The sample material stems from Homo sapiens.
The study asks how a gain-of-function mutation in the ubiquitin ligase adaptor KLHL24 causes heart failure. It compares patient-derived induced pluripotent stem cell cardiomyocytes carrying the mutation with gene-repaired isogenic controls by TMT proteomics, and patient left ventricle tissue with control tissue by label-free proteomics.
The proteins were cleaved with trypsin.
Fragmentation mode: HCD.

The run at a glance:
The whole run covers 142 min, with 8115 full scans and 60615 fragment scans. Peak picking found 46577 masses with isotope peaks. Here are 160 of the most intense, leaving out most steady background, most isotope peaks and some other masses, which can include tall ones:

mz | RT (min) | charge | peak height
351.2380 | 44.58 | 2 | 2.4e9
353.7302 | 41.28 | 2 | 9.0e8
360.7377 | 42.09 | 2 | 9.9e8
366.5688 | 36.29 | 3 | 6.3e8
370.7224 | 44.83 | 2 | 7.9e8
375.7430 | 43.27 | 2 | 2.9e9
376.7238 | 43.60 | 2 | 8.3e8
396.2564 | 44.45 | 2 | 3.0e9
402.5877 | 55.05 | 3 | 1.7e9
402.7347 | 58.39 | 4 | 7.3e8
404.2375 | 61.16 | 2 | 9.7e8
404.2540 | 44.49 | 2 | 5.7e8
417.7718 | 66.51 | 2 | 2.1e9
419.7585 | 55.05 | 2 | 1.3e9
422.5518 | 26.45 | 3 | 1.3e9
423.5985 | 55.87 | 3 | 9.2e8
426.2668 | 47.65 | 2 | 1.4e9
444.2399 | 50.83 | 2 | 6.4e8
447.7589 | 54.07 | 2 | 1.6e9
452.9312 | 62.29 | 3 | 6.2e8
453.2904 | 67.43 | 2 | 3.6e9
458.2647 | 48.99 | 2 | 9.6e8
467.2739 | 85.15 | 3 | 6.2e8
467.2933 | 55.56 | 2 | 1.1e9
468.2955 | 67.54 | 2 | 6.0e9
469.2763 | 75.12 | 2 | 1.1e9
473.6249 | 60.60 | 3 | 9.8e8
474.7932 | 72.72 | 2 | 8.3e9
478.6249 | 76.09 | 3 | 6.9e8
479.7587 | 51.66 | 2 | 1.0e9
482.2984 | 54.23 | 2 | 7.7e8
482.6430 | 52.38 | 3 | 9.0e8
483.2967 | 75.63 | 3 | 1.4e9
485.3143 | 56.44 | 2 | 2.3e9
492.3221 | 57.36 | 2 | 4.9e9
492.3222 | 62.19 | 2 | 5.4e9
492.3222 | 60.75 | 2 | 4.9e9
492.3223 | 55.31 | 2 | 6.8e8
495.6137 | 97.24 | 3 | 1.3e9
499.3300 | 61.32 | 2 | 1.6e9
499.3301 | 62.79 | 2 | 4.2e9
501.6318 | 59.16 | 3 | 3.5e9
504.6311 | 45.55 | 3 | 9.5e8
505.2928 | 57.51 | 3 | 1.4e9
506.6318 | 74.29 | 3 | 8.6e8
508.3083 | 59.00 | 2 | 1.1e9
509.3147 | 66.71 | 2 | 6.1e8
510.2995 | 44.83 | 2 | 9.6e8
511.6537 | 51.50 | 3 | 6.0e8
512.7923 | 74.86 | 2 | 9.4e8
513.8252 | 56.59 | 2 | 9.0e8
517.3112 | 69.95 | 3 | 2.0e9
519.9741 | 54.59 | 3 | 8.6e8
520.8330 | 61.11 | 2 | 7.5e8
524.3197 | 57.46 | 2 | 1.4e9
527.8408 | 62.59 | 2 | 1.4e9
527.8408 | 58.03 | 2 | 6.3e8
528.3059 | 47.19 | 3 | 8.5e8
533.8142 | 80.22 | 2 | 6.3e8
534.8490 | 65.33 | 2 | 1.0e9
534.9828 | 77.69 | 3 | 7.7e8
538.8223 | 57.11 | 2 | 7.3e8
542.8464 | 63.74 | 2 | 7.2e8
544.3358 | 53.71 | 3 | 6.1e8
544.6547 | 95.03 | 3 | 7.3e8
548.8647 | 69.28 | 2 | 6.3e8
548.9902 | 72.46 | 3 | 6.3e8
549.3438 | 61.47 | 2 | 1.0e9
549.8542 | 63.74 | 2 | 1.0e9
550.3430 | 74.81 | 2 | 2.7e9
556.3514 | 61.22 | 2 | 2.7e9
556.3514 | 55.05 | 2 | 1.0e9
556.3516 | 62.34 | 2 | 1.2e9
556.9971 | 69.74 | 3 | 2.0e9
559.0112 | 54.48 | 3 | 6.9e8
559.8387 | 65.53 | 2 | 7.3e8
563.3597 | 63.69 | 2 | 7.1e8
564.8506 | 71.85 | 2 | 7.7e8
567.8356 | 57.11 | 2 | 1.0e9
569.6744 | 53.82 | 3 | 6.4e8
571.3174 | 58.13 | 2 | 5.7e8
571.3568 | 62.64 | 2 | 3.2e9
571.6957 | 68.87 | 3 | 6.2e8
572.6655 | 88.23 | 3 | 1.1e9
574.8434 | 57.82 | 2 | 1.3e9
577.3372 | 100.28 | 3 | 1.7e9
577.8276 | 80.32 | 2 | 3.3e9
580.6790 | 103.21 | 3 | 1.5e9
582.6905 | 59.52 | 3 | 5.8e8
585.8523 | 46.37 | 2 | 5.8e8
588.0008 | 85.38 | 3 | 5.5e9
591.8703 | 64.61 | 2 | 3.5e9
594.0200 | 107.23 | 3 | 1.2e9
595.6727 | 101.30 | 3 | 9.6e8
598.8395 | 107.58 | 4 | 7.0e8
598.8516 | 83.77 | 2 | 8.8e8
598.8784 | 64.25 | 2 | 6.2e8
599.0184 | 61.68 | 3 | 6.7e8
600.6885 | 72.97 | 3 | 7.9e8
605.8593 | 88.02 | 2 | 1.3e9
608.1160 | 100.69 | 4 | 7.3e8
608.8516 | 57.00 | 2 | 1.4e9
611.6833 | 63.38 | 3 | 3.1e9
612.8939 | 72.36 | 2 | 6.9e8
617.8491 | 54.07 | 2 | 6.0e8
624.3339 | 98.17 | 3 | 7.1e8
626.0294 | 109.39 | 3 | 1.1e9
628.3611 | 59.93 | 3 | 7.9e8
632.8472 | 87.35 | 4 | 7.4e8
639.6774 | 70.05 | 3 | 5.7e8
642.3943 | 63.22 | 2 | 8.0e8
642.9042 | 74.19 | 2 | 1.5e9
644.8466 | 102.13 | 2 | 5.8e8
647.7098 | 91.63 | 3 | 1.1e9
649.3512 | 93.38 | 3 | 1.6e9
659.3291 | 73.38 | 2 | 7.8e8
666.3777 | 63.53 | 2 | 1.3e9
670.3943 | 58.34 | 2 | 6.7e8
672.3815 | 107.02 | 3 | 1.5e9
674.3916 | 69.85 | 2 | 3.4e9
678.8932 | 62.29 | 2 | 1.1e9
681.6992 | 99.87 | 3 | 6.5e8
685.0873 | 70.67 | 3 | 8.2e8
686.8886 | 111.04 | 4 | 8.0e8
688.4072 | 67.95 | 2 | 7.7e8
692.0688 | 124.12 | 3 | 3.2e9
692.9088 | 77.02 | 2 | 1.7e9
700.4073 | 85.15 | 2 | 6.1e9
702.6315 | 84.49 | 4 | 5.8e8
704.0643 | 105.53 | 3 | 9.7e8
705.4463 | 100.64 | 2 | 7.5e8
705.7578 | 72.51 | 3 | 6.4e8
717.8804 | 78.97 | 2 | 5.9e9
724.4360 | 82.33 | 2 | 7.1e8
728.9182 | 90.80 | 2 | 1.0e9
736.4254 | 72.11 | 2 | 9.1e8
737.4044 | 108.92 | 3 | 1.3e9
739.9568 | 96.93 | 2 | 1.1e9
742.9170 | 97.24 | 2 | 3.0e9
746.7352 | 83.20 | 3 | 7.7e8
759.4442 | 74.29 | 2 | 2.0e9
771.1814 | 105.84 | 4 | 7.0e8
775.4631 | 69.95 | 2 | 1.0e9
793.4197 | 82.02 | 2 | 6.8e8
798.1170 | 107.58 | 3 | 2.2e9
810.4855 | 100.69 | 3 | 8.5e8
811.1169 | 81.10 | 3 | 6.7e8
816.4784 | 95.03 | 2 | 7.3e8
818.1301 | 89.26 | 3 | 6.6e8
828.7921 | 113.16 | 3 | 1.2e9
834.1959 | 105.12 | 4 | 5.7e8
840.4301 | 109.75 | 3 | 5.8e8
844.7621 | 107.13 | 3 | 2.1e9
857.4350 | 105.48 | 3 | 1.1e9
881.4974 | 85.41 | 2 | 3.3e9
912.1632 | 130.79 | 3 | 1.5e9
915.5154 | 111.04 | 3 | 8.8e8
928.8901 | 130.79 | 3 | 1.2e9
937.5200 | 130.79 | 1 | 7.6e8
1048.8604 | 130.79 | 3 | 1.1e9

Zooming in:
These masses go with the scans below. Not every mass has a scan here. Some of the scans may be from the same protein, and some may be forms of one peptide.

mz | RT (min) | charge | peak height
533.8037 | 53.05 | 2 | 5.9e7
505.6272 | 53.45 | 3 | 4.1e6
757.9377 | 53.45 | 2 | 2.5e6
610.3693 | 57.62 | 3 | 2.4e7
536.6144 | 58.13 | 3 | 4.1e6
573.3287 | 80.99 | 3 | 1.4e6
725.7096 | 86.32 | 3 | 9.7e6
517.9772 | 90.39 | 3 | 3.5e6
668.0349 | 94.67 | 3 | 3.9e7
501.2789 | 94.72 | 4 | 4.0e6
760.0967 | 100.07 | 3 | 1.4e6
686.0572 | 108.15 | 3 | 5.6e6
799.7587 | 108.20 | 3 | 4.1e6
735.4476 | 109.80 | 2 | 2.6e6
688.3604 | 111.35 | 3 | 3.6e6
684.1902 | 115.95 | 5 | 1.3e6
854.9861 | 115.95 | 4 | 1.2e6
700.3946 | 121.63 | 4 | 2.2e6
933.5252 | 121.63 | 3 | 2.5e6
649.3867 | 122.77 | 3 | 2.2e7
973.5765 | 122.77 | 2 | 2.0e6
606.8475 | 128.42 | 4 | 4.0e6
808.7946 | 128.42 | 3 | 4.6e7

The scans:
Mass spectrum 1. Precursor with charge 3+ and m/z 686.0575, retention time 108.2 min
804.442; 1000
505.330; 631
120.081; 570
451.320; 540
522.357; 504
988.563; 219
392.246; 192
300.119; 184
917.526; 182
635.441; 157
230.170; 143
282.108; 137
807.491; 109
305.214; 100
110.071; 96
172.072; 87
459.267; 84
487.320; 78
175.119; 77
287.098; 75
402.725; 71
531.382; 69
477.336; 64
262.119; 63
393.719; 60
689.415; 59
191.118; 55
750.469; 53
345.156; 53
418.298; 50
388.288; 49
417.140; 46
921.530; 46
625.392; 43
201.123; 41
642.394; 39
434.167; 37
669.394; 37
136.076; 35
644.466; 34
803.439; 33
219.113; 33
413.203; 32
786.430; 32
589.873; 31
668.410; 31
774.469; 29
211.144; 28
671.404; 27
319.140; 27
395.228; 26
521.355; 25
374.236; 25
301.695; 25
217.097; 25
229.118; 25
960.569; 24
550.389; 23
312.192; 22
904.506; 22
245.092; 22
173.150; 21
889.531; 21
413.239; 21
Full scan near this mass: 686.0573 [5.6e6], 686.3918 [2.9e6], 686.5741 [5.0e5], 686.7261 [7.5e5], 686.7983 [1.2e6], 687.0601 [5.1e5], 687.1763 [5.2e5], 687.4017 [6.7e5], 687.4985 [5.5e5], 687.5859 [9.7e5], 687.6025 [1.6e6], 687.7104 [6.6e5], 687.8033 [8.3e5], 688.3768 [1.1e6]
Assignments: 120.08 (imm(F)), 172.07 (NG internal), 191.12 (AF-CO internal), 201.12 (DL-CO internal), 211.14 (LP internal), 219.11 (AF internal), 229.12 (DL internal), 262.12 (FN internal), 282.11 (PSD-H2O internal), 287.10 (NGD internal), 300.12 (PSD internal), 305.21 (cleaved tag), 319.14 (FNG internal), 392.25 (b1), 413.20 (LPSD internal), 434.17 (FNGD internal), 451.32 (y1), 477.34 (a2), 487.32 (b2-H2O), 505.33 (b2), 522.36 (y2), 635.44 (y3), 671.40 (b4-H2O), 689.42 (b4), 750.47 (y4), 786.43 (b5-H2O), 804.44 (b5), 807.49 (y5), 889.53 (a6), 904.51 (y6-NH3), 917.53 (b6), 921.53 (y6), 960.57 (a7), 988.56 (b7)
Peptide call: [+304.2071]-SLPSDLAFNGDLAK[+304.2071], probability 99%

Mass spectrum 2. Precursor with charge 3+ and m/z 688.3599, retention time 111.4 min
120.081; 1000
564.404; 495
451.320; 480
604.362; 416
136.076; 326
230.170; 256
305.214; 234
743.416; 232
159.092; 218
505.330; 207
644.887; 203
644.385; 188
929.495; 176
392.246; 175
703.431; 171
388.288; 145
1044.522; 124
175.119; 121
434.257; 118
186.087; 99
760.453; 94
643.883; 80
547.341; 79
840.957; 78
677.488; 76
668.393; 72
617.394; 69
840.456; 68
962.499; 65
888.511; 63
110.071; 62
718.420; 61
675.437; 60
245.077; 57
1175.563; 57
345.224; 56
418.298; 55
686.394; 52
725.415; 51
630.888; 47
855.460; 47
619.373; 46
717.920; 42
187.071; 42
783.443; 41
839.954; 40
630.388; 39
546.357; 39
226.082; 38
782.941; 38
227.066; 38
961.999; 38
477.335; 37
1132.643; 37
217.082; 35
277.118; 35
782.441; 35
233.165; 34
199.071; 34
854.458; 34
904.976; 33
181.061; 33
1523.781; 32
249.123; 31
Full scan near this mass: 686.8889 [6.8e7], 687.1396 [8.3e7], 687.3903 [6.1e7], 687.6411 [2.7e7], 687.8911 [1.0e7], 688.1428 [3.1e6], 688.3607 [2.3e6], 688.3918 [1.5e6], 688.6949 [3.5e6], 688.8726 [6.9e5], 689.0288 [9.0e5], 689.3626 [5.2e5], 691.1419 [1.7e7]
Assignments: 159.09 (imm(W)), 175.12 (y1), 305.21 (cleaved tag), 345.22 (y3), 434.26 (b1), 547.34 (b2), 604.36 (b3), 675.44 (a4), 686.39 (y6), 703.43 (b4), 743.42 (y7), 760.45 (b5), 888.51 (b6), 929.50 (y8), 1044.52 (y9), 1175.56 (y10)
Peptide call: [+304.2071]-ELGVGQMDWGNNLGLR, probability 99%
Probable co-eluting peptide: [+304.2071]-SIYGEK[+304.2071]FEDENFILK[+304.2071] (4+), giving 451.32 (y1), 505.33 (b2), 564.40 (y2), 668.39 (b3), 677.49 (y3), 725.42 (b4), 854.46 (b5)

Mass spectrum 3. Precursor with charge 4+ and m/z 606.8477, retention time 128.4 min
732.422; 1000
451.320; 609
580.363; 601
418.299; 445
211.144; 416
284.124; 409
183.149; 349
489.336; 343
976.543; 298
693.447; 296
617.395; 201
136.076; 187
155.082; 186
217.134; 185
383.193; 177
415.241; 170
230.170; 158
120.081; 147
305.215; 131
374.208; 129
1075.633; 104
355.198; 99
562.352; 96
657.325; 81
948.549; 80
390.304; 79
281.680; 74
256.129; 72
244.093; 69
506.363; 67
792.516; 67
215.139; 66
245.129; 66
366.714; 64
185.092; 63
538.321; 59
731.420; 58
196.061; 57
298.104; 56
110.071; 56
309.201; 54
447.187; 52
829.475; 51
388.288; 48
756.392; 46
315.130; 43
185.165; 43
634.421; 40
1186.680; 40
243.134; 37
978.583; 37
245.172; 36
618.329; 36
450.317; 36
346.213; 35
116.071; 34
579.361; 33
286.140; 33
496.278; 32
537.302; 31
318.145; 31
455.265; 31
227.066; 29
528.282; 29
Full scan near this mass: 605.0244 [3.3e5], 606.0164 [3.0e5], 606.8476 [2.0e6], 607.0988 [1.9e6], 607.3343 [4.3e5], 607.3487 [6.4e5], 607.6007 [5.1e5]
Assignments: 120.08 (imm(F)), 136.08 (imm(Y)), 155.08 (PG internal), 183.15 (PL-CO internal), 211.14 (PL internal), 215.14 (LE-CO internal), 217.13 (PF-CO internal), 243.13 (LE internal), 244.09 (QD internal), 245.13 (PF internal), 281.68 (y2-H2O++), 284.12 (PGE internal), 286.14 (GEV internal), 305.22 (cleaved tag), 315.13 (AQD internal), 318.15 (YPG internal), 374.21 (PLY internal), 383.19 (PGEV internal), 390.30 (a1), 418.30 (b1), 447.19 (YPGE internal), 451.32 (y1), 455.27 (PFPL internal), 489.34 (b2), 496.28 (PGEVL internal), 528.28 (PLYPG internal), 538.32 (y7++), 562.35 (y2-H2O), 580.36 (y2), 617.40 (b3), 618.33 (PFPLY internal), 657.33 (PLYPGE internal), 693.45 (y3), 732.42 (b4), 792.52 (y4), 829.48 (b5), 948.55 (a6), 976.54 (b6), 978.58 (y6), 1075.63 (y7), 1186.68 (b8)
Peptide call: [+304.2071]-LAQDPFPLYPGEVLEK[+304.2071], probability 99%

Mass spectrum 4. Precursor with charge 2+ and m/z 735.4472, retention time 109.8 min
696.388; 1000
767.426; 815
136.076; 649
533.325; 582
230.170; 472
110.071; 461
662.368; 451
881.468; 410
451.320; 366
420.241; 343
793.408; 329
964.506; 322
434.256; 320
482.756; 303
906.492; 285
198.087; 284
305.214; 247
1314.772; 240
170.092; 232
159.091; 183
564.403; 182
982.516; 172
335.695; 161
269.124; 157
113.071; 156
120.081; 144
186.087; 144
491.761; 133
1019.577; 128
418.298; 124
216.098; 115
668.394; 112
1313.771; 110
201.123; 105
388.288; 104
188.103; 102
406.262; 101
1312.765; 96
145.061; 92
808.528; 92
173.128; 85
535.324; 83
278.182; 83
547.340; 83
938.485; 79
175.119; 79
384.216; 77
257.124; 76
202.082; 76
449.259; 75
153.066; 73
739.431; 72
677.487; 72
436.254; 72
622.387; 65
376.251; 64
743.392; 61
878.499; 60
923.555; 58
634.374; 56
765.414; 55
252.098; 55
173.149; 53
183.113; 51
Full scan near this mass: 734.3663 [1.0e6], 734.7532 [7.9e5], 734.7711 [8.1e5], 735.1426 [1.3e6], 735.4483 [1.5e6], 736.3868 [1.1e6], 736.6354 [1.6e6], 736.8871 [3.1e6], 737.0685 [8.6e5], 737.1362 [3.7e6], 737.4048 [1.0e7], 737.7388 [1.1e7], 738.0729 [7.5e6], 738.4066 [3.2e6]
Assignments: 305.21 (cleaved tag), 406.26 (a1), 434.26 (b1), 451.32 (y1), 547.34 (b2), 564.40 (y2), 634.37 (a3), 662.37 (b3), 677.49 (y3), 765.41 (a4), 793.41 (b4), 808.53 (y4), 878.50 (a5), 906.49 (b5), 923.56 (y5), 1019.58 (b6)
Peptide call: [+304.2071]-EIDMLLK[+304.2071], probability 98%

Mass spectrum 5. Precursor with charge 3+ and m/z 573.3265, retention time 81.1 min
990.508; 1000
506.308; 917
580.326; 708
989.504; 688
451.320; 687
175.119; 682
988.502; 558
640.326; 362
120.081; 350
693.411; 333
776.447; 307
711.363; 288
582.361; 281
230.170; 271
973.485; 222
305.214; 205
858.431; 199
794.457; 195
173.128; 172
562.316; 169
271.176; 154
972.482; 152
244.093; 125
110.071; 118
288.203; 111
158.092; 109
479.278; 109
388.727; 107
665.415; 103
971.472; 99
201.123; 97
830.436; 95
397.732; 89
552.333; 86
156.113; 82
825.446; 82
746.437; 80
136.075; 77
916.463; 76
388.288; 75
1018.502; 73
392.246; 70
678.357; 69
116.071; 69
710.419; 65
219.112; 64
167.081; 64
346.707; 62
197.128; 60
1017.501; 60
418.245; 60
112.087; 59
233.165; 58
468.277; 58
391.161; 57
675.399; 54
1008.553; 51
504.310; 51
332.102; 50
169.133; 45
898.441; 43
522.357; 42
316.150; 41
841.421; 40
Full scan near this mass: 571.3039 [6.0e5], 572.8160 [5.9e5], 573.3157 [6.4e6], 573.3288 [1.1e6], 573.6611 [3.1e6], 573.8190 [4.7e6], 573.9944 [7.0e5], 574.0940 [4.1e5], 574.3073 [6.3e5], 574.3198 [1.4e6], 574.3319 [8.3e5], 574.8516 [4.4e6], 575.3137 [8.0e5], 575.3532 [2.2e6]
Assignments: 305.21 (cleaved tag), 316.15 (TVD internal), 392.25 (b1), 451.32 (y1), 479.28 (b2), 552.33 (a3), 562.32 (b3-H2O), 580.33 (b3), 582.36 (y2), 665.42 (a4), 675.40 (b4-H2O), 693.41 (b4), 710.42 (y3), 776.45 (b5-H2O), 794.46 (b5), 825.45 (y4), 1008.55 (b7)
Peptide call: [+304.2071]-SSTITVDQMK[+304.2071], probability 99%
Probable co-eluting peptide: [+304.2071]-YGDAFIR (2+), giving 175.12 (y1), 288.20 (y2), 506.31 (y4), 640.33 (b3), 678.36 (y6), 711.36 (b4), 858.43 (b5)

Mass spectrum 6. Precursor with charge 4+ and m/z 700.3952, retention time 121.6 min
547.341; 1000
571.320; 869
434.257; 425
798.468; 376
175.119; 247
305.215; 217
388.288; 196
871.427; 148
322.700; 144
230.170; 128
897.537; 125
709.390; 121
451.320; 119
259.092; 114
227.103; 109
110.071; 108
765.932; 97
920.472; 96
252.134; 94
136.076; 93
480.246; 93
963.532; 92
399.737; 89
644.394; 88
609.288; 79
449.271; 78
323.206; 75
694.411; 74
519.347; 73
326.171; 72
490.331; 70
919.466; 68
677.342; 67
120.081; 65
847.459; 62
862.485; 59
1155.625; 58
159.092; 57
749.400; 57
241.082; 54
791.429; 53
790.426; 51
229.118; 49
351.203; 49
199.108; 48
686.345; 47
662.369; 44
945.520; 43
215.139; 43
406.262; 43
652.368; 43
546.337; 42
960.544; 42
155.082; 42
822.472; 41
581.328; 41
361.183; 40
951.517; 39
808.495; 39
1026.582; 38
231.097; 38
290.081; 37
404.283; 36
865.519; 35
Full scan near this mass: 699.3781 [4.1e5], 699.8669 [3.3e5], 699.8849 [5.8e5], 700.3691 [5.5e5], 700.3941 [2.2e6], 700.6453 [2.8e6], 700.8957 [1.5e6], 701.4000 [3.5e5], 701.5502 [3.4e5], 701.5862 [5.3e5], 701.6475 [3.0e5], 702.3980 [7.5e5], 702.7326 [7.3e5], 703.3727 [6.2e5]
Assignments: 155.08 (PG internal), 175.12 (y1), 229.12 (VE internal), 231.10 (EE-CO internal), 241.08 (EE-H2O internal), 252.13 (PPG internal), 259.09 (EE internal), 305.22 (cleaved tag), 326.17 (DPL internal), 351.20 (PPGV internal), 361.18 (y3), 406.26 (a1), 434.26 (b1), 480.25 (PPGVE internal), 490.33 (K[+304.2071]G internal), 519.35 (a2), 547.34 (b2), 571.32 (y5), 609.29 (PPGVEE internal), 644.39 (b3), 652.37 (y9++), 686.35 (y6), 709.39 (y10++), 765.93 (y11++), 798.47 (b5), 822.47 (y12++), 871.43 (y8), 897.54 (b6), 951.52 (y14++), 1026.58 (b7), 1155.63 (b8)
Peptide call: [+304.2071]-ELPPGVEELLNK[+304.2071]GQDPLADR, probability 99%

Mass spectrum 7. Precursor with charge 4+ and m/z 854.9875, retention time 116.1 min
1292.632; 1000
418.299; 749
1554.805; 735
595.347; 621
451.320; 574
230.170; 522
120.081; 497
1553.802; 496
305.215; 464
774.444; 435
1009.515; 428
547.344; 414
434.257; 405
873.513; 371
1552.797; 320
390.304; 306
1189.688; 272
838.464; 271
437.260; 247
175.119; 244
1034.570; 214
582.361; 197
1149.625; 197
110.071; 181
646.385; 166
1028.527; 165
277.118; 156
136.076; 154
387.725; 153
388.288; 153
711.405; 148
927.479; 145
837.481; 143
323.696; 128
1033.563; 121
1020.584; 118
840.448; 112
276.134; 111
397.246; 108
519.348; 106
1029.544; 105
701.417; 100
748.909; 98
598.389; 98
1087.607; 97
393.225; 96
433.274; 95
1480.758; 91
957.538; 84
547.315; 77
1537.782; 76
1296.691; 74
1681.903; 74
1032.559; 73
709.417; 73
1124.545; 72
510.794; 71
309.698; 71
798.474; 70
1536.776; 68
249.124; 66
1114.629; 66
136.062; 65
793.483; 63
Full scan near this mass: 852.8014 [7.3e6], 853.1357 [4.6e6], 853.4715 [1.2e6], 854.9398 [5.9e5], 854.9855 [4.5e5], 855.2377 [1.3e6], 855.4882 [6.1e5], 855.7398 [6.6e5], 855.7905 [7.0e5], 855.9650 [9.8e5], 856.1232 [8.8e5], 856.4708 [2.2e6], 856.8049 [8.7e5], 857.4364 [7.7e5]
Against scan 6, the neutral mass is about 618.37 Da heavier. The peaks in common include scan 6's b1, b2 and b5. Moved by the same mass: that scan's y1 to 793.48 (y4 here), y5 to 1189.69 (y8 here).
Assignments: 305.22 (cleaved tag), 397.25 (y4++), 434.26 (b1), 451.32 (y1), 519.35 (a2), 547.34 (b2), 595.35 (y8++), 793.48 (y4), 798.47 (b5), 957.54 (y21+++), 1114.63 (b15++), 1189.69 (y8)
Peptide call: [+304.2071]-ELPPGVEELLNK[+304.2071]GQDPLADRGEK[+304.2071], probability 90%

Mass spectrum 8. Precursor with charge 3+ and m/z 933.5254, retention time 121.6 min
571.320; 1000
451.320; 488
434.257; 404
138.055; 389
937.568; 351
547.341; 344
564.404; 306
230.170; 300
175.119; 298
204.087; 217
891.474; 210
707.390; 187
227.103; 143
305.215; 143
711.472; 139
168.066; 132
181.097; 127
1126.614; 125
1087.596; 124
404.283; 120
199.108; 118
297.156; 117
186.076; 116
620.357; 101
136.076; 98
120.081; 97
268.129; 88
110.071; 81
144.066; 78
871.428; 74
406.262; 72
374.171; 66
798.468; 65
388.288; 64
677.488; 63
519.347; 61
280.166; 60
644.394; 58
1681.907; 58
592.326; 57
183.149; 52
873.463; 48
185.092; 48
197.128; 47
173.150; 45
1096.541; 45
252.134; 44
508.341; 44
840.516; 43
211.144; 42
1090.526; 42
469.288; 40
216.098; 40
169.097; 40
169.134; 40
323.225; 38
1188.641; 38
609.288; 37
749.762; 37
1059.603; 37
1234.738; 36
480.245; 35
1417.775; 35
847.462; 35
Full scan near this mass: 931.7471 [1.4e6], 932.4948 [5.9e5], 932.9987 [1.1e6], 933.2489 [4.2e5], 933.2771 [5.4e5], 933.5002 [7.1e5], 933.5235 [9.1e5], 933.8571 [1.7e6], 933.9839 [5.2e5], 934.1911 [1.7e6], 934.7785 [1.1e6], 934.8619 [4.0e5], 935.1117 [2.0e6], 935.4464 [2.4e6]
The same neutral mass as scan 6, in a different charge state and at about the same time. Recurring here: that scan's b1, b2, b3, b5, y1, y5 and y8.
Assignments: 175.12 (y1), 181.10 (y3++), 252.13 (PPG internal), 305.22 (cleaved tag), 406.26 (a1), 434.26 (b1), 480.25 (PPGVE internal), 519.35 (a2), 547.34 (b2), 571.32 (y5), 609.29 (PPGVEE internal), 644.39 (b3), 798.47 (b5), 871.43 (y8), 1126.61 (y18++), 1417.78 (y10)
Peptide call: [+304.2071]-ELPPGVEELLNK[+304.2071]GQDPLADR, probability 90%

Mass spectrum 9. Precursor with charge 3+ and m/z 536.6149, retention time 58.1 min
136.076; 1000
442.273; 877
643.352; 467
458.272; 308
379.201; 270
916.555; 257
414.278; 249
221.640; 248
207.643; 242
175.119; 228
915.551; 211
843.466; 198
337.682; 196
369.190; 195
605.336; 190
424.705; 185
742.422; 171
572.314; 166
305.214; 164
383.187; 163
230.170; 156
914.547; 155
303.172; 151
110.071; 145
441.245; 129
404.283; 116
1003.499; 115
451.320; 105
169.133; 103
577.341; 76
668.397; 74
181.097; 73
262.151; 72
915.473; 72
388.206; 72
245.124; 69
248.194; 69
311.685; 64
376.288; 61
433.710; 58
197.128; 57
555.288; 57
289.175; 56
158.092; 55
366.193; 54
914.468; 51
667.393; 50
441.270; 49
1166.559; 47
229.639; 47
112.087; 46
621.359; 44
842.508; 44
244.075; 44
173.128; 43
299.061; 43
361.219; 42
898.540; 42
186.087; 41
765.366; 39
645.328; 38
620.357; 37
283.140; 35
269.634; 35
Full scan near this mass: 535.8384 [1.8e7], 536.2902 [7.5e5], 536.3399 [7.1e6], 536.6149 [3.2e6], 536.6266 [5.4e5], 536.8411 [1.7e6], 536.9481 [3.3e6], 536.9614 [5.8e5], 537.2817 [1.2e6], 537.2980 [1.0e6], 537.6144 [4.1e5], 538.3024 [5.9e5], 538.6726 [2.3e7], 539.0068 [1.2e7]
Assignments: 110.07 (imm(H)), 112.09 (imm(R-NH3)), 136.08 (imm(Y)), 158.09 (y1-NH3), 169.13 (PV-CO internal), 175.12 (y1), 186.09 (AN internal), 197.13 (PV internal), 221.64 (b1++), 229.64 (y4++), 245.12 (y2-NH3), 262.15 (y2), 283.14 (ANP internal), 303.17 (b2++), 305.21 (cleaved tag), 361.22 (y3), 383.19 (b3++), 414.28 (a1), 424.71 (b4-H2O++), 433.71 (b4++), 441.25 (y4-NH3), 442.27 (b1), 458.27 (y4), 555.29 (y5-NH3), 572.31 (y5), 577.34 (a2), 605.34 (b2), 643.35 (y6), 742.42 (y7), 765.37 (b3), 843.47 (y8), 1003.50 (y9), 1166.56 (y10)
Peptide call: [+304.2071]-HYC[+57.0215]TVANPVSR, probability 99%

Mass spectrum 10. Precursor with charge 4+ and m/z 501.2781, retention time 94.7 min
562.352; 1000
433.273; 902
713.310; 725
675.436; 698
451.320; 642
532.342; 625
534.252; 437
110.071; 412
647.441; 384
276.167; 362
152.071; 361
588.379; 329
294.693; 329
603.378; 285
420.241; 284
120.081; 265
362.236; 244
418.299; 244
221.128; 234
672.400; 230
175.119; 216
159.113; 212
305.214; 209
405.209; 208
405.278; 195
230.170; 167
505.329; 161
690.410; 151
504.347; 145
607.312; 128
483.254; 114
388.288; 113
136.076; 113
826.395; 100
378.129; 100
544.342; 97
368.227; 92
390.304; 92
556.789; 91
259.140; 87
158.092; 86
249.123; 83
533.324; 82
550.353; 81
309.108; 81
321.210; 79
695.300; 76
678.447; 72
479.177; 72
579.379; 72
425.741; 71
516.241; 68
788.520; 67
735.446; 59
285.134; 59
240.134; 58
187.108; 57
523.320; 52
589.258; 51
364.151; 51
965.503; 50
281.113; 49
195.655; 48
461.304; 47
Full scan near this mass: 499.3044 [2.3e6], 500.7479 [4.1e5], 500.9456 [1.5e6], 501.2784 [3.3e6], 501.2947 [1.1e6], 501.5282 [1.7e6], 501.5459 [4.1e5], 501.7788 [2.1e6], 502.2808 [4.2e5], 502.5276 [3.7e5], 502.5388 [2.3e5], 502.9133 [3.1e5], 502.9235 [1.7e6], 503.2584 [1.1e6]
Assignments: 110.07 (imm(H)), 120.08 (imm(F)), 159.11 (SV-CO internal), 187.11 (SV internal), 221.13 (TF-CO internal), 249.12 (TF internal), 285.13 (FH internal), 294.69 (y2++), 305.21 (cleaved tag), 362.24 (b1), 364.15 (TFD internal), 368.23 (y3++), 378.13 (FDD internal), 405.21 (y7+++), 405.28 (a2), 425.74 (y4++), 433.27 (b2), 451.32 (y1), 479.18 (TFDD internal), 483.25 (y5++), 504.35 (a3), 532.34 (b3), 556.79 (y6++), 588.38 (y2), 603.38 (b4), 607.31 (y7++), 672.40 (b5-H2O), 690.41 (b5), 735.45 (y3), 965.50 (y5)
Peptide call: [+304.2071]-GAVASVTFDDFHK[+304.2071], probability 99%

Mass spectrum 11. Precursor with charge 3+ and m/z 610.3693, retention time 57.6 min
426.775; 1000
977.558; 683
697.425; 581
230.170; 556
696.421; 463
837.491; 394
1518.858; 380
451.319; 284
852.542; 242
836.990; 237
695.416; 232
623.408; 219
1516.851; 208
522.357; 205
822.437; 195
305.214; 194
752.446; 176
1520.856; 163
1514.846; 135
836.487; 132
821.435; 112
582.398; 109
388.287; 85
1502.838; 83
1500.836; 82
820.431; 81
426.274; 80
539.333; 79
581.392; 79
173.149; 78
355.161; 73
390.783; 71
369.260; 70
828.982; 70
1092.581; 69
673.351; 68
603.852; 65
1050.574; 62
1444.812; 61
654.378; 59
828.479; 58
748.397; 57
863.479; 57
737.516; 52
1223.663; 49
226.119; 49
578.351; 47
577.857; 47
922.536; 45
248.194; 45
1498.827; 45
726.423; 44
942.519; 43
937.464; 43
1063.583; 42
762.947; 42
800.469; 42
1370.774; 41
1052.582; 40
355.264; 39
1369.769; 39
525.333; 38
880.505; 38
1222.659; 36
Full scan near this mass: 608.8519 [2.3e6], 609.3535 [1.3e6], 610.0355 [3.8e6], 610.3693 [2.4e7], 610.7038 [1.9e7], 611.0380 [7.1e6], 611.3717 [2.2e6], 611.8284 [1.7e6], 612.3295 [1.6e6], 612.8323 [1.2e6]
Assignments: 305.21 (cleaved tag), 355.16 (PQE internal), 369.26 (b1++), 426.78 (b2++), 451.32 (y1), 522.36 (y2), 539.33 (b4++), 603.85 (b5++), 623.41 (y3), 654.38 (b6++), 737.52 (b1), 752.45 (y4), 852.54 (b2), 863.48 (y5-NH3), 880.51 (y5), 977.56 (y6), 1092.58 (y7)
Peptide call: [+304.2071]-K[+304.2071]DPQETAK[+304.2071], probability 99%

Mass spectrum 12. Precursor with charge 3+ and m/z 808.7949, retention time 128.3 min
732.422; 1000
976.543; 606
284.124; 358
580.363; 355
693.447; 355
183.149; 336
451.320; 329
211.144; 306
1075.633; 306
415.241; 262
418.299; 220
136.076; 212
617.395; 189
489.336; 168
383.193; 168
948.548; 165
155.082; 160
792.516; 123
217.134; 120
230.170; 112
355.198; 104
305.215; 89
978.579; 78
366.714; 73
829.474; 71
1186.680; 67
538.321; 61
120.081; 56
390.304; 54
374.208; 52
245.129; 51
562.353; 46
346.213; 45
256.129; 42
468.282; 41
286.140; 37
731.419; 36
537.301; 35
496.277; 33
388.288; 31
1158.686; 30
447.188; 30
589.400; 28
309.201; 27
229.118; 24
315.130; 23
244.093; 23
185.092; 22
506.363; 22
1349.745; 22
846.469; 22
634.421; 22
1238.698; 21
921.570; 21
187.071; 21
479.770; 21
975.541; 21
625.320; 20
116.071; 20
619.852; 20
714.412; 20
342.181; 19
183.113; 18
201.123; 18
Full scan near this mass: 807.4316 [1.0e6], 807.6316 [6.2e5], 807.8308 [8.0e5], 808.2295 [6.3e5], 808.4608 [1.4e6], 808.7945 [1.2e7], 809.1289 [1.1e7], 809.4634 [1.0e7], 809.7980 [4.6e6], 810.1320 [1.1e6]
Same neutral mass as scan 3, in a different charge state and at about the same time. The peaks in common include that scan's b8, y1, y2, y3, y4, y6, y7 and y7++.
Assignments: 120.08 (imm(F)), 136.08 (imm(Y)), 155.08 (PG internal), 183.15 (PL-CO internal), 187.07 (GE internal), 201.12 (EV-CO internal), 211.14 (PL internal), 217.13 (PF-CO internal), 229.12 (EV internal), 244.09 (QD internal), 245.13 (PF internal), 284.12 (PGE internal), 286.14 (GEV internal), 305.22 (cleaved tag), 315.13 (AQD internal), 342.18 (PFP internal), 374.21 (PLY internal), 383.19 (PGEV internal), 390.30 (a1), 418.30 (b1), 447.19 (YPGE internal), 451.32 (y1), 489.34 (b2), 496.28 (PGEVL internal), 538.32 (y7++), 562.35 (y2-H2O), 580.36 (y2), 589.40 (a3), 617.40 (b3), 619.85 (y8++), 625.32 (PGEVLE internal), 693.45 (y3), 714.41 (b4-H2O), 732.42 (b4), 792.52 (y4), 829.47 (b5), 948.55 (a6), 976.54 (b6), 978.58 (y6), 1075.63 (y7), 1158.69 (a8), 1186.68 (b8), 1238.70 (y8), 1349.75 (b9)
Peptide call: [+304.2071]-LAQDPFPLYPGEVLEK[+304.2071], probability 99%

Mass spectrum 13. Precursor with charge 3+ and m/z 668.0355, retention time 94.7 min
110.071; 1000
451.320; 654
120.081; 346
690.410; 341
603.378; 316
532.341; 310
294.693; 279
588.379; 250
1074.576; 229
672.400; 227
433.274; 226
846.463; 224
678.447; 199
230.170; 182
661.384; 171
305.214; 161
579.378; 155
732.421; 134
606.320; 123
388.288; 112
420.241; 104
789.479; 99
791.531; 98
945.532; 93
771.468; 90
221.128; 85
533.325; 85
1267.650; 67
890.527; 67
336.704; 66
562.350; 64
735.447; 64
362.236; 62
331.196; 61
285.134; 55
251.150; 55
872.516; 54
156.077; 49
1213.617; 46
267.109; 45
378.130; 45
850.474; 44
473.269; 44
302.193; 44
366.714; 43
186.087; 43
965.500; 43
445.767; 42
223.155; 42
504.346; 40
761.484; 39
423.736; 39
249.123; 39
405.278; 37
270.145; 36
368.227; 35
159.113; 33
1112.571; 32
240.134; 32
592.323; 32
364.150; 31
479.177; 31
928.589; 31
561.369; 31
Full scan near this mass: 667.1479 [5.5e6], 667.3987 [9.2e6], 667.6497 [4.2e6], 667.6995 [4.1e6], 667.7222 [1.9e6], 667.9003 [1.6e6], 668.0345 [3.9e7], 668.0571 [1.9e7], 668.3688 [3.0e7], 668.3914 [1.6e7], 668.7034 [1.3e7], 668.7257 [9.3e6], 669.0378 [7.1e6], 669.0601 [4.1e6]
The same neutral mass as scan 10, at another charge and at about the same time. Shared peaks include that scan's b4, b5, y1, y2, y2++, y3, y3++ and y5.
Assignments: 110.07 (imm(H)), 120.08 (imm(F)), 221.13 (TF-CO internal), 249.12 (TF internal), 285.13 (FH internal), 294.69 (y2++), 305.21 (cleaved tag), 362.24 (b1), 364.15 (TFD internal), 368.23 (y3++), 378.13 (FDD internal), 405.28 (a2), 433.27 (b2), 451.32 (y1), 479.18 (TFDD internal), 504.35 (a3), 532.34 (b3), 588.38 (y2), 603.38 (b4), 672.40 (b5-H2O), 690.41 (b5), 735.45 (y3), 761.48 (a6), 771.47 (b6-H2O), 789.48 (b6), 850.47 (y4), 872.52 (b7-H2O), 890.53 (b7), 965.50 (y5), 1112.57 (y6), 1213.62 (y7), 1267.65 (b10)
Peptide call: [+304.2071]-GAVASVTFDDFHK[+304.2071], probability 99%
Probable co-eluting peptide: [+304.2071]-DLQANVEHLVQK[+304.2071] (3+), giving 533.33 (b2), 579.38 (y2), 661.38 (b3), 678.45 (y3), 732.42 (b4), 791.53 (y4), 846.46 (b5), 928.59 (y5), 945.53 (b6), 1074.58 (b7)

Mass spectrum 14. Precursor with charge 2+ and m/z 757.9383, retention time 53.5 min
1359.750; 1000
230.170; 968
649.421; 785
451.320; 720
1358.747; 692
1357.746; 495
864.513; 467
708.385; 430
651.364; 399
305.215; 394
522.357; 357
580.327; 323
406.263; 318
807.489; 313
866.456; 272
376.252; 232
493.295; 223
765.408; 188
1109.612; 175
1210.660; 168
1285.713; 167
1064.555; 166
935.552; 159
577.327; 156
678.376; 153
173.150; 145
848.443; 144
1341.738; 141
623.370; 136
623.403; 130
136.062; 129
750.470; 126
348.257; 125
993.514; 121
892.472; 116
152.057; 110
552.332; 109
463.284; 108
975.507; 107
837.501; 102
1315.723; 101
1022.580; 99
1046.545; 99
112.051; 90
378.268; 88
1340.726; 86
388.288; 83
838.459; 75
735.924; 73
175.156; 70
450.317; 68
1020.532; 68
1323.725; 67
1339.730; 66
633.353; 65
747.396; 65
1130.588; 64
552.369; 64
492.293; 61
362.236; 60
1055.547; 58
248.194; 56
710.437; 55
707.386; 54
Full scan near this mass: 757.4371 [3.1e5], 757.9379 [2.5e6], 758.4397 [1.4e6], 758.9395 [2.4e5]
Assignments: 305.22 (cleaved tag), 378.27 (a1), 406.26 (b1), 451.32 (y1), 493.30 (b2), 522.36 (y2), 552.33 (a3), 580.33 (b3), 623.37 (a4), 623.40 (y3), 633.35 (b4-H2O), 651.36 (b4), 708.39 (b5), 710.44 (y4), 807.49 (y5), 864.51 (y6), 892.47 (b7), 935.55 (y7), 975.51 (b8-H2O), 993.51 (b8), 1022.58 (y8), 1046.55 (b9-H2O), 1064.56 (b9), 1109.61 (y9)
Peptide call: [+304.2071]-TSSAGPSTAK[+304.2071], probability 99%

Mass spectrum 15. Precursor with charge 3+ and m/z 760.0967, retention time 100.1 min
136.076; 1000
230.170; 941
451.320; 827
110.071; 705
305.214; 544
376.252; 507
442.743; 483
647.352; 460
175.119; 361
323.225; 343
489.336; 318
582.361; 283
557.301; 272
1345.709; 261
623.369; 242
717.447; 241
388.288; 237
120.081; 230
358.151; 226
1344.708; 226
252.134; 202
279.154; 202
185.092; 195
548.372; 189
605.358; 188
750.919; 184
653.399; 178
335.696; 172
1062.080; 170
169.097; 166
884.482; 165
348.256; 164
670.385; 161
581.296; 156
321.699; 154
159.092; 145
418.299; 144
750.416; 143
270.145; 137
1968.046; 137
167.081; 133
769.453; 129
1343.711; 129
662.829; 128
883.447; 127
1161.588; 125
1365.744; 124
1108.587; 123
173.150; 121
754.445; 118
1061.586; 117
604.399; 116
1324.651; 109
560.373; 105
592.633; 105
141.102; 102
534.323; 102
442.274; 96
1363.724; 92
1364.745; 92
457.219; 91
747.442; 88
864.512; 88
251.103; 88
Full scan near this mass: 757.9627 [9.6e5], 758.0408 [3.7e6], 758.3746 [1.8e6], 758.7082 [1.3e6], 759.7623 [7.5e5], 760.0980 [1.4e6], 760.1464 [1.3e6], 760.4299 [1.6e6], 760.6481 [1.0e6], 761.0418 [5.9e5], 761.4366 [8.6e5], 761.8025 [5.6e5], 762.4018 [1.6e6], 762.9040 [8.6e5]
Assignments: 120.08 (imm(F)), 305.21 (cleaved tag), 348.26 (a1), 376.25 (b1), 451.32 (y1), 489.34 (b2), 605.36 (y3-H2O), 623.37 (y3), 717.45 (b4), 864.51 (b5), 1108.59 (b7)
Peptide call: [+304.2071]-ALLDFEDK[+304.2071]DGDK[+304.2071], probability 99%

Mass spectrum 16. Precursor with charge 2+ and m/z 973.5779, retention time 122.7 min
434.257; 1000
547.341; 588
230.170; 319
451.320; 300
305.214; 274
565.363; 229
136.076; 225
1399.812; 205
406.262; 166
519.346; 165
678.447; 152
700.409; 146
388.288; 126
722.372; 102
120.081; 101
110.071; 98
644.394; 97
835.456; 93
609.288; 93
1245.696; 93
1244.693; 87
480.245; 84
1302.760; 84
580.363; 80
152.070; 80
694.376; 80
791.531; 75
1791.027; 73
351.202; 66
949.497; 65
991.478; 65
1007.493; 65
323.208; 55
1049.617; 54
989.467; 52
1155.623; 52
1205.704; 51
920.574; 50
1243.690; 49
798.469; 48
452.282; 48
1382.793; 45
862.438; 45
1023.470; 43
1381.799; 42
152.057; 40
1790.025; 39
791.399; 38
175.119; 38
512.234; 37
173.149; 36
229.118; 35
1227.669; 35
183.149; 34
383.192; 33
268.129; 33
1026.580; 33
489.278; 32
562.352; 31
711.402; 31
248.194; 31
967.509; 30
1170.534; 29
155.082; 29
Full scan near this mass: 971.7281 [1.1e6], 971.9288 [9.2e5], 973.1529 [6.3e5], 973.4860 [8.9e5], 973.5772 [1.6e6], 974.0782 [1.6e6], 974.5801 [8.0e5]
Relative to scan 6, the neutral mass is about 852.41 Da lighter. Shared peaks include scan 6's b1, b2, b3, b5, b7 and b8.
Assignments: 155.08 (PG internal), 229.12 (VE internal), 305.21 (cleaved tag), 351.20 (PPGV internal), 383.19 (PGVE internal), 406.26 (a1), 434.26 (b1), 451.32 (y1), 480.25 (PPGVE internal), 512.23 (PGVEE internal), 519.35 (a2), 547.34 (b2), 565.36 (y2), 609.29 (PPGVEE internal), 644.39 (b3), 678.45 (y3), 700.41 (y10++), 791.53 (y4), 798.47 (b5), 920.57 (y5), 1026.58 (b7), 1049.62 (y6), 1155.62 (b8), 1205.70 (y8), 1302.76 (y9), 1381.80 (b10), 1382.79 (y10-NH3), 1399.81 (y10)
Peptide call: [+304.2071]-ELPPGVEELLNK[+304.2071], probability 99%

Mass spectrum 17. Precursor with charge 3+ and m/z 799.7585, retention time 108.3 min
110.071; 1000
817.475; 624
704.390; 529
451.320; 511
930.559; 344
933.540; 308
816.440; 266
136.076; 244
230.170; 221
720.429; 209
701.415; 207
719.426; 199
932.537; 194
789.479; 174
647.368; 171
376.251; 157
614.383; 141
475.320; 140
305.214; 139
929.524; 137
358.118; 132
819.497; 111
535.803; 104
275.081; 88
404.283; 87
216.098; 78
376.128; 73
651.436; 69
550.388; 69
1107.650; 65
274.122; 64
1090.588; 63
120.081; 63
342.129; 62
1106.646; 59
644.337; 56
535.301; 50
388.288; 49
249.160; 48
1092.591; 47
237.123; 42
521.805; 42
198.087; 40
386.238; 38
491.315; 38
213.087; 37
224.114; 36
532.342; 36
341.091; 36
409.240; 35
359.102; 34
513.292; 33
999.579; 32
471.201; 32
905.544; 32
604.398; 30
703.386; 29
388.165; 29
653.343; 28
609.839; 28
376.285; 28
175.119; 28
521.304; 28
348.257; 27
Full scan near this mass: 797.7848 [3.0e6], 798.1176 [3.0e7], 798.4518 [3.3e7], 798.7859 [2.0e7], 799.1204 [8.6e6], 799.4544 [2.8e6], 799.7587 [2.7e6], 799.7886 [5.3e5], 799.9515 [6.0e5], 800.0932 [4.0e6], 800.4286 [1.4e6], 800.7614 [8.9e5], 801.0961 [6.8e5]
Assignments: 136.08 (imm(Y)), 198.09 (NT-H2O internal), 216.10 (NT internal), 274.12 (LC[+57.0215] internal), 275.08 (C[+57.0215]N internal), 305.21 (cleaved tag), 348.26 (a1), 358.12 (C[+57.0215]NT-H2O internal), 376.13 (C[+57.0215]NT internal), 376.25 (b1), 388.17 (LC[+57.0215]N internal), 451.32 (y1), 475.32 (b2), 532.34 (b3), 614.38 (y2), 647.37 (b4), 701.42 (y3), 704.39 (b5), 789.48 (a6), 816.44 (y4), 817.48 (b6), 929.52 (y5), 930.56 (b7), 1090.59 (b8), 1092.59 (y6)
Peptide call: [+304.2071]-AVGDGILC[+57.0215]NTYIDSYK[+304.2071], probability 99%

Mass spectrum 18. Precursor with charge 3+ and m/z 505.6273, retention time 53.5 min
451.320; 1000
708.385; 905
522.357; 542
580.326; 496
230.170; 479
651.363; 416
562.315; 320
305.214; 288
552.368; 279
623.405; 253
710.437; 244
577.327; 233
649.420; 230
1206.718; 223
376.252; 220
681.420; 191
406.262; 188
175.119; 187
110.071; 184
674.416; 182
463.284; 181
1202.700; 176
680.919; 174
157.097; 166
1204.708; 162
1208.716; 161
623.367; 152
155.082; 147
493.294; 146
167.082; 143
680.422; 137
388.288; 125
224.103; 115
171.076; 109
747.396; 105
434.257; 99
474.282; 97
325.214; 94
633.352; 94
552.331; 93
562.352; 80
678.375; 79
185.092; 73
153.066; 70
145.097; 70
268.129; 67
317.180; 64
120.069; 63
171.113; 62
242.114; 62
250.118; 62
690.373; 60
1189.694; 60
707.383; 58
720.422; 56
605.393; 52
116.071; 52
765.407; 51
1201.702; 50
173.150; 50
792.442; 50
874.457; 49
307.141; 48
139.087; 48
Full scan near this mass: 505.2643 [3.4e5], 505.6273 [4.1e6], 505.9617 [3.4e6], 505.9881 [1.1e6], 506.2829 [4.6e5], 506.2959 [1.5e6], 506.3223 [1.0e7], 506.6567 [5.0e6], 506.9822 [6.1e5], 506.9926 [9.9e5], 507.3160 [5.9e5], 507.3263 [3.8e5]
Same neutral mass as scan 14, in a different charge state and at about the same time. The peaks in common include that scan's b2, b3, b4, b5, y1, y2, y3 and y4.
Assignments: 155.08 (GP internal), 157.10 (PS-CO internal), 167.08 (PS-H2O internal), 185.09 (PS internal), 224.10 (GPS-H2O internal), 242.11 (GPS internal), 305.21 (cleaved tag), 406.26 (b1), 451.32 (y1), 493.29 (b2), 522.36 (y2), 552.33 (a3), 562.32 (b3-H2O), 580.33 (b3), 605.39 (y3-H2O), 623.37 (a4), 623.41 (y3), 633.35 (b4-H2O), 651.36 (b4), 690.37 (b5-H2O), 708.39 (b5), 710.44 (y4), 874.46 (b7-H2O)
Peptide call: [+304.2071]-TSSAGPSTAK[+304.2071], probability 99%

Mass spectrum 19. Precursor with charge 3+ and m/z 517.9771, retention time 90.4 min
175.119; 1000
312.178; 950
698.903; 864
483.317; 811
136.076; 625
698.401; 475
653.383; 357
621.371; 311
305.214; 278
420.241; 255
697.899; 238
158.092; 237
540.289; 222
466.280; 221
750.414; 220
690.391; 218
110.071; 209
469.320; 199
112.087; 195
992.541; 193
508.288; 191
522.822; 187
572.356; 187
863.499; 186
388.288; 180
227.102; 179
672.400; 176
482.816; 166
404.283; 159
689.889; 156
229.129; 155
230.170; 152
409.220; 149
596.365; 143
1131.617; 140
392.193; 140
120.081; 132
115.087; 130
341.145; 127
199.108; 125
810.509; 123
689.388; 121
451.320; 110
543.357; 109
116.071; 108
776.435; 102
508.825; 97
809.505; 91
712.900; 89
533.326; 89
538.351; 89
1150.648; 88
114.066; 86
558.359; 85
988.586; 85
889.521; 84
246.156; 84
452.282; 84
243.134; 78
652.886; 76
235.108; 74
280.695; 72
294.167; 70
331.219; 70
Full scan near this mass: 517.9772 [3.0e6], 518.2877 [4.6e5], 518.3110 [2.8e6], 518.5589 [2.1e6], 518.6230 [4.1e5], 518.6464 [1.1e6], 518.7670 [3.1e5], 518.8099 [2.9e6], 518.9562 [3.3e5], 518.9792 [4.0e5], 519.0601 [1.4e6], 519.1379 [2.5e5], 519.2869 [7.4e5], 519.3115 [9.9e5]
Assignments: 112.09 (imm(R-NH3)), 136.08 (imm(Y)), 158.09 (y1-NH3), 175.12 (y1), 229.13 (y2-NH3), 246.16 (y2), 280.70 (b2++), 305.21 (cleaved tag), 392.19 (y3-NH3), 404.28 (b1), 409.22 (y3), 466.28 (b5++), 508.29 (y4), 522.82 (b6++), 543.36 (b2-NH3), 572.36 (b7++), 621.37 (y5), 672.40 (b3-NH3), 750.41 (y6), 863.50 (y7), 992.54 (y8), 1131.62 (y9-NH3)
Peptide call: [+304.2071]-VRELELVYAR, probability 99%

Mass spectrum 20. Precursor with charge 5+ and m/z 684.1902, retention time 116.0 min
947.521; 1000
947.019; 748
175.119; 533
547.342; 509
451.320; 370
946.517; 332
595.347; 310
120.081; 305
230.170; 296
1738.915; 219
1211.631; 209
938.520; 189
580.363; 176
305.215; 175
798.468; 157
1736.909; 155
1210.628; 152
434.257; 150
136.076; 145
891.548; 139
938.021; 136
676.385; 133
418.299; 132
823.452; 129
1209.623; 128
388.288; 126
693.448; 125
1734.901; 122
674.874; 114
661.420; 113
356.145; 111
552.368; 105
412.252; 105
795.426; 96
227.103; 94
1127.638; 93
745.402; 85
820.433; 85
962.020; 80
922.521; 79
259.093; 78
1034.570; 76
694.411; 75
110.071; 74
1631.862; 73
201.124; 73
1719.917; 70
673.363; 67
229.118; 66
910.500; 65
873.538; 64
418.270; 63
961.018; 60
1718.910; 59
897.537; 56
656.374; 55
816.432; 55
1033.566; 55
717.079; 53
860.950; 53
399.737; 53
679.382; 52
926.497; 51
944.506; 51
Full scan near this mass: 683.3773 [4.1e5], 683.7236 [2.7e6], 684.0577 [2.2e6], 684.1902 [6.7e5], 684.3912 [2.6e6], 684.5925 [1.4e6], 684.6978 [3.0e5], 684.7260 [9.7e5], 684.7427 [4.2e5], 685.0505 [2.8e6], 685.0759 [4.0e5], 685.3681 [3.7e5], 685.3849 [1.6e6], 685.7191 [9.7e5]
The same neutral mass as scan 7, at another charge and at about the same time. Shared peaks include scan 7's b1, b2, b5, y1 and y8++.
Assignments: 305.22 (cleaved tag), 434.26 (b1), 451.32 (y1), 547.34 (b2), 580.36 (y2), 595.35 (y8++), 679.38 (y13+++), 717.08 (y14+++), 745.40 (y11++), 798.47 (b5), 897.54 (b6)
Peptide call: [+304.2071]-ELPPGVEELLNK[+304.2071]GQDPLADRGEK[+304.2071], probability 90%
Probable co-eluting peptide: [+304.2071]-IEEFVYEK[+304.2071]LDR (3+), giving 175.12 (y1), 676.39 (b3), 823.45 (b4), 922.52 (b5), 1127.64 (y6), 1631.86 (y10)

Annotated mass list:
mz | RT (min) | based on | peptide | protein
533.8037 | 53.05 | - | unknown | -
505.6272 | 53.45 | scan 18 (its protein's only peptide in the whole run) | [+304.2071]-TSSAGPSTAK[+304.2071] | INTS12 (rests on one peptide)
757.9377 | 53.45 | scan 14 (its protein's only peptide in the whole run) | [+304.2071]-TSSAGPSTAK[+304.2071] | INTS12 (rests on one peptide)
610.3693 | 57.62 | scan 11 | [+304.2071]-K[+304.2071]DPQETAK[+304.2071] | MVP
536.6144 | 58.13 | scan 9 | [+304.2071]-HYC[+57.0215]TVANPVSR | MVP
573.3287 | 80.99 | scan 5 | [+304.2071]-SSTITVDQMK[+304.2071] | PDCD4
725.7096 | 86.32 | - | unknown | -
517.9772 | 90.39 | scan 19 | [+304.2071]-VRELELVYAR | MVP
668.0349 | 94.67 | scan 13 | [+304.2071]-GAVASVTFDDFHK[+304.2071] | MVP
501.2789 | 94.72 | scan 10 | [+304.2071]-GAVASVTFDDFHK[+304.2071] | MVP
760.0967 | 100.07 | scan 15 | [+304.2071]-ALLDFEDK[+304.2071]DGDK[+304.2071] | MVP
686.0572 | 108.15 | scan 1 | [+304.2071]-SLPSDLAFNGDLAK[+304.2071] | TNKS1BP1
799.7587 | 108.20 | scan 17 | [+304.2071]-AVGDGILC[+57.0215]NTYIDSYK[+304.2071] | PDCD4
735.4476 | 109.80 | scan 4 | [+304.2071]-EIDMLLK[+304.2071] | PDCD4
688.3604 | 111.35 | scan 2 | [+304.2071]-ELGVGQMDWGNNLGLR | TNKS1BP1
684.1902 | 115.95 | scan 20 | [+304.2071]-ELPPGVEELLNK[+304.2071]GQDPLADRGEK[+304.2071] | MVP
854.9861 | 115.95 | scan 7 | [+304.2071]-ELPPGVEELLNK[+304.2071]GQDPLADRGEK[+304.2071] | MVP
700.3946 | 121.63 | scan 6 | [+304.2071]-ELPPGVEELLNK[+304.2071]GQDPLADR | MVP
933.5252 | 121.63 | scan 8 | [+304.2071]-ELPPGVEELLNK[+304.2071]GQDPLADR | MVP
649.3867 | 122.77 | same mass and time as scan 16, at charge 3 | [+304.2071]-ELPPGVEELLNK[+304.2071] | MVP
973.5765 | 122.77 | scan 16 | [+304.2071]-ELPPGVEELLNK[+304.2071] | MVP
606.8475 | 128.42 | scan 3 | [+304.2071]-LAQDPFPLYPGEVLEK[+304.2071] | MVP
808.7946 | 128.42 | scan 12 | [+304.2071]-LAQDPFPLYPGEVLEK[+304.2071] | MVP

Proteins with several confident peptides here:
- Scans 1 and 2: 2 peptides of 182 kDa tankyrase-1-binding protein (TNKS1BP1, Q9C0C2). These scans cover residues 244-257 and 1303-1318 of its 1729 residues.
- Scans 3, 6, 7, 8, 9, 10, 11, 12, 13, 15, 16, 19 and 20: 9 peptides of Major vault protein (MVP, Q14764). These scans cover residues 57-67, 92-107, 125-136, 418-440, 553-560, 581-593 and 765-774 of its 893 residues.
- Scans 4, 5 and 17: 3 peptides of Programmed cell death protein 4 (PDCD4, Q53EL6). These scans cover residues 268-283, 330-336 and 393-402 of its 469 residues.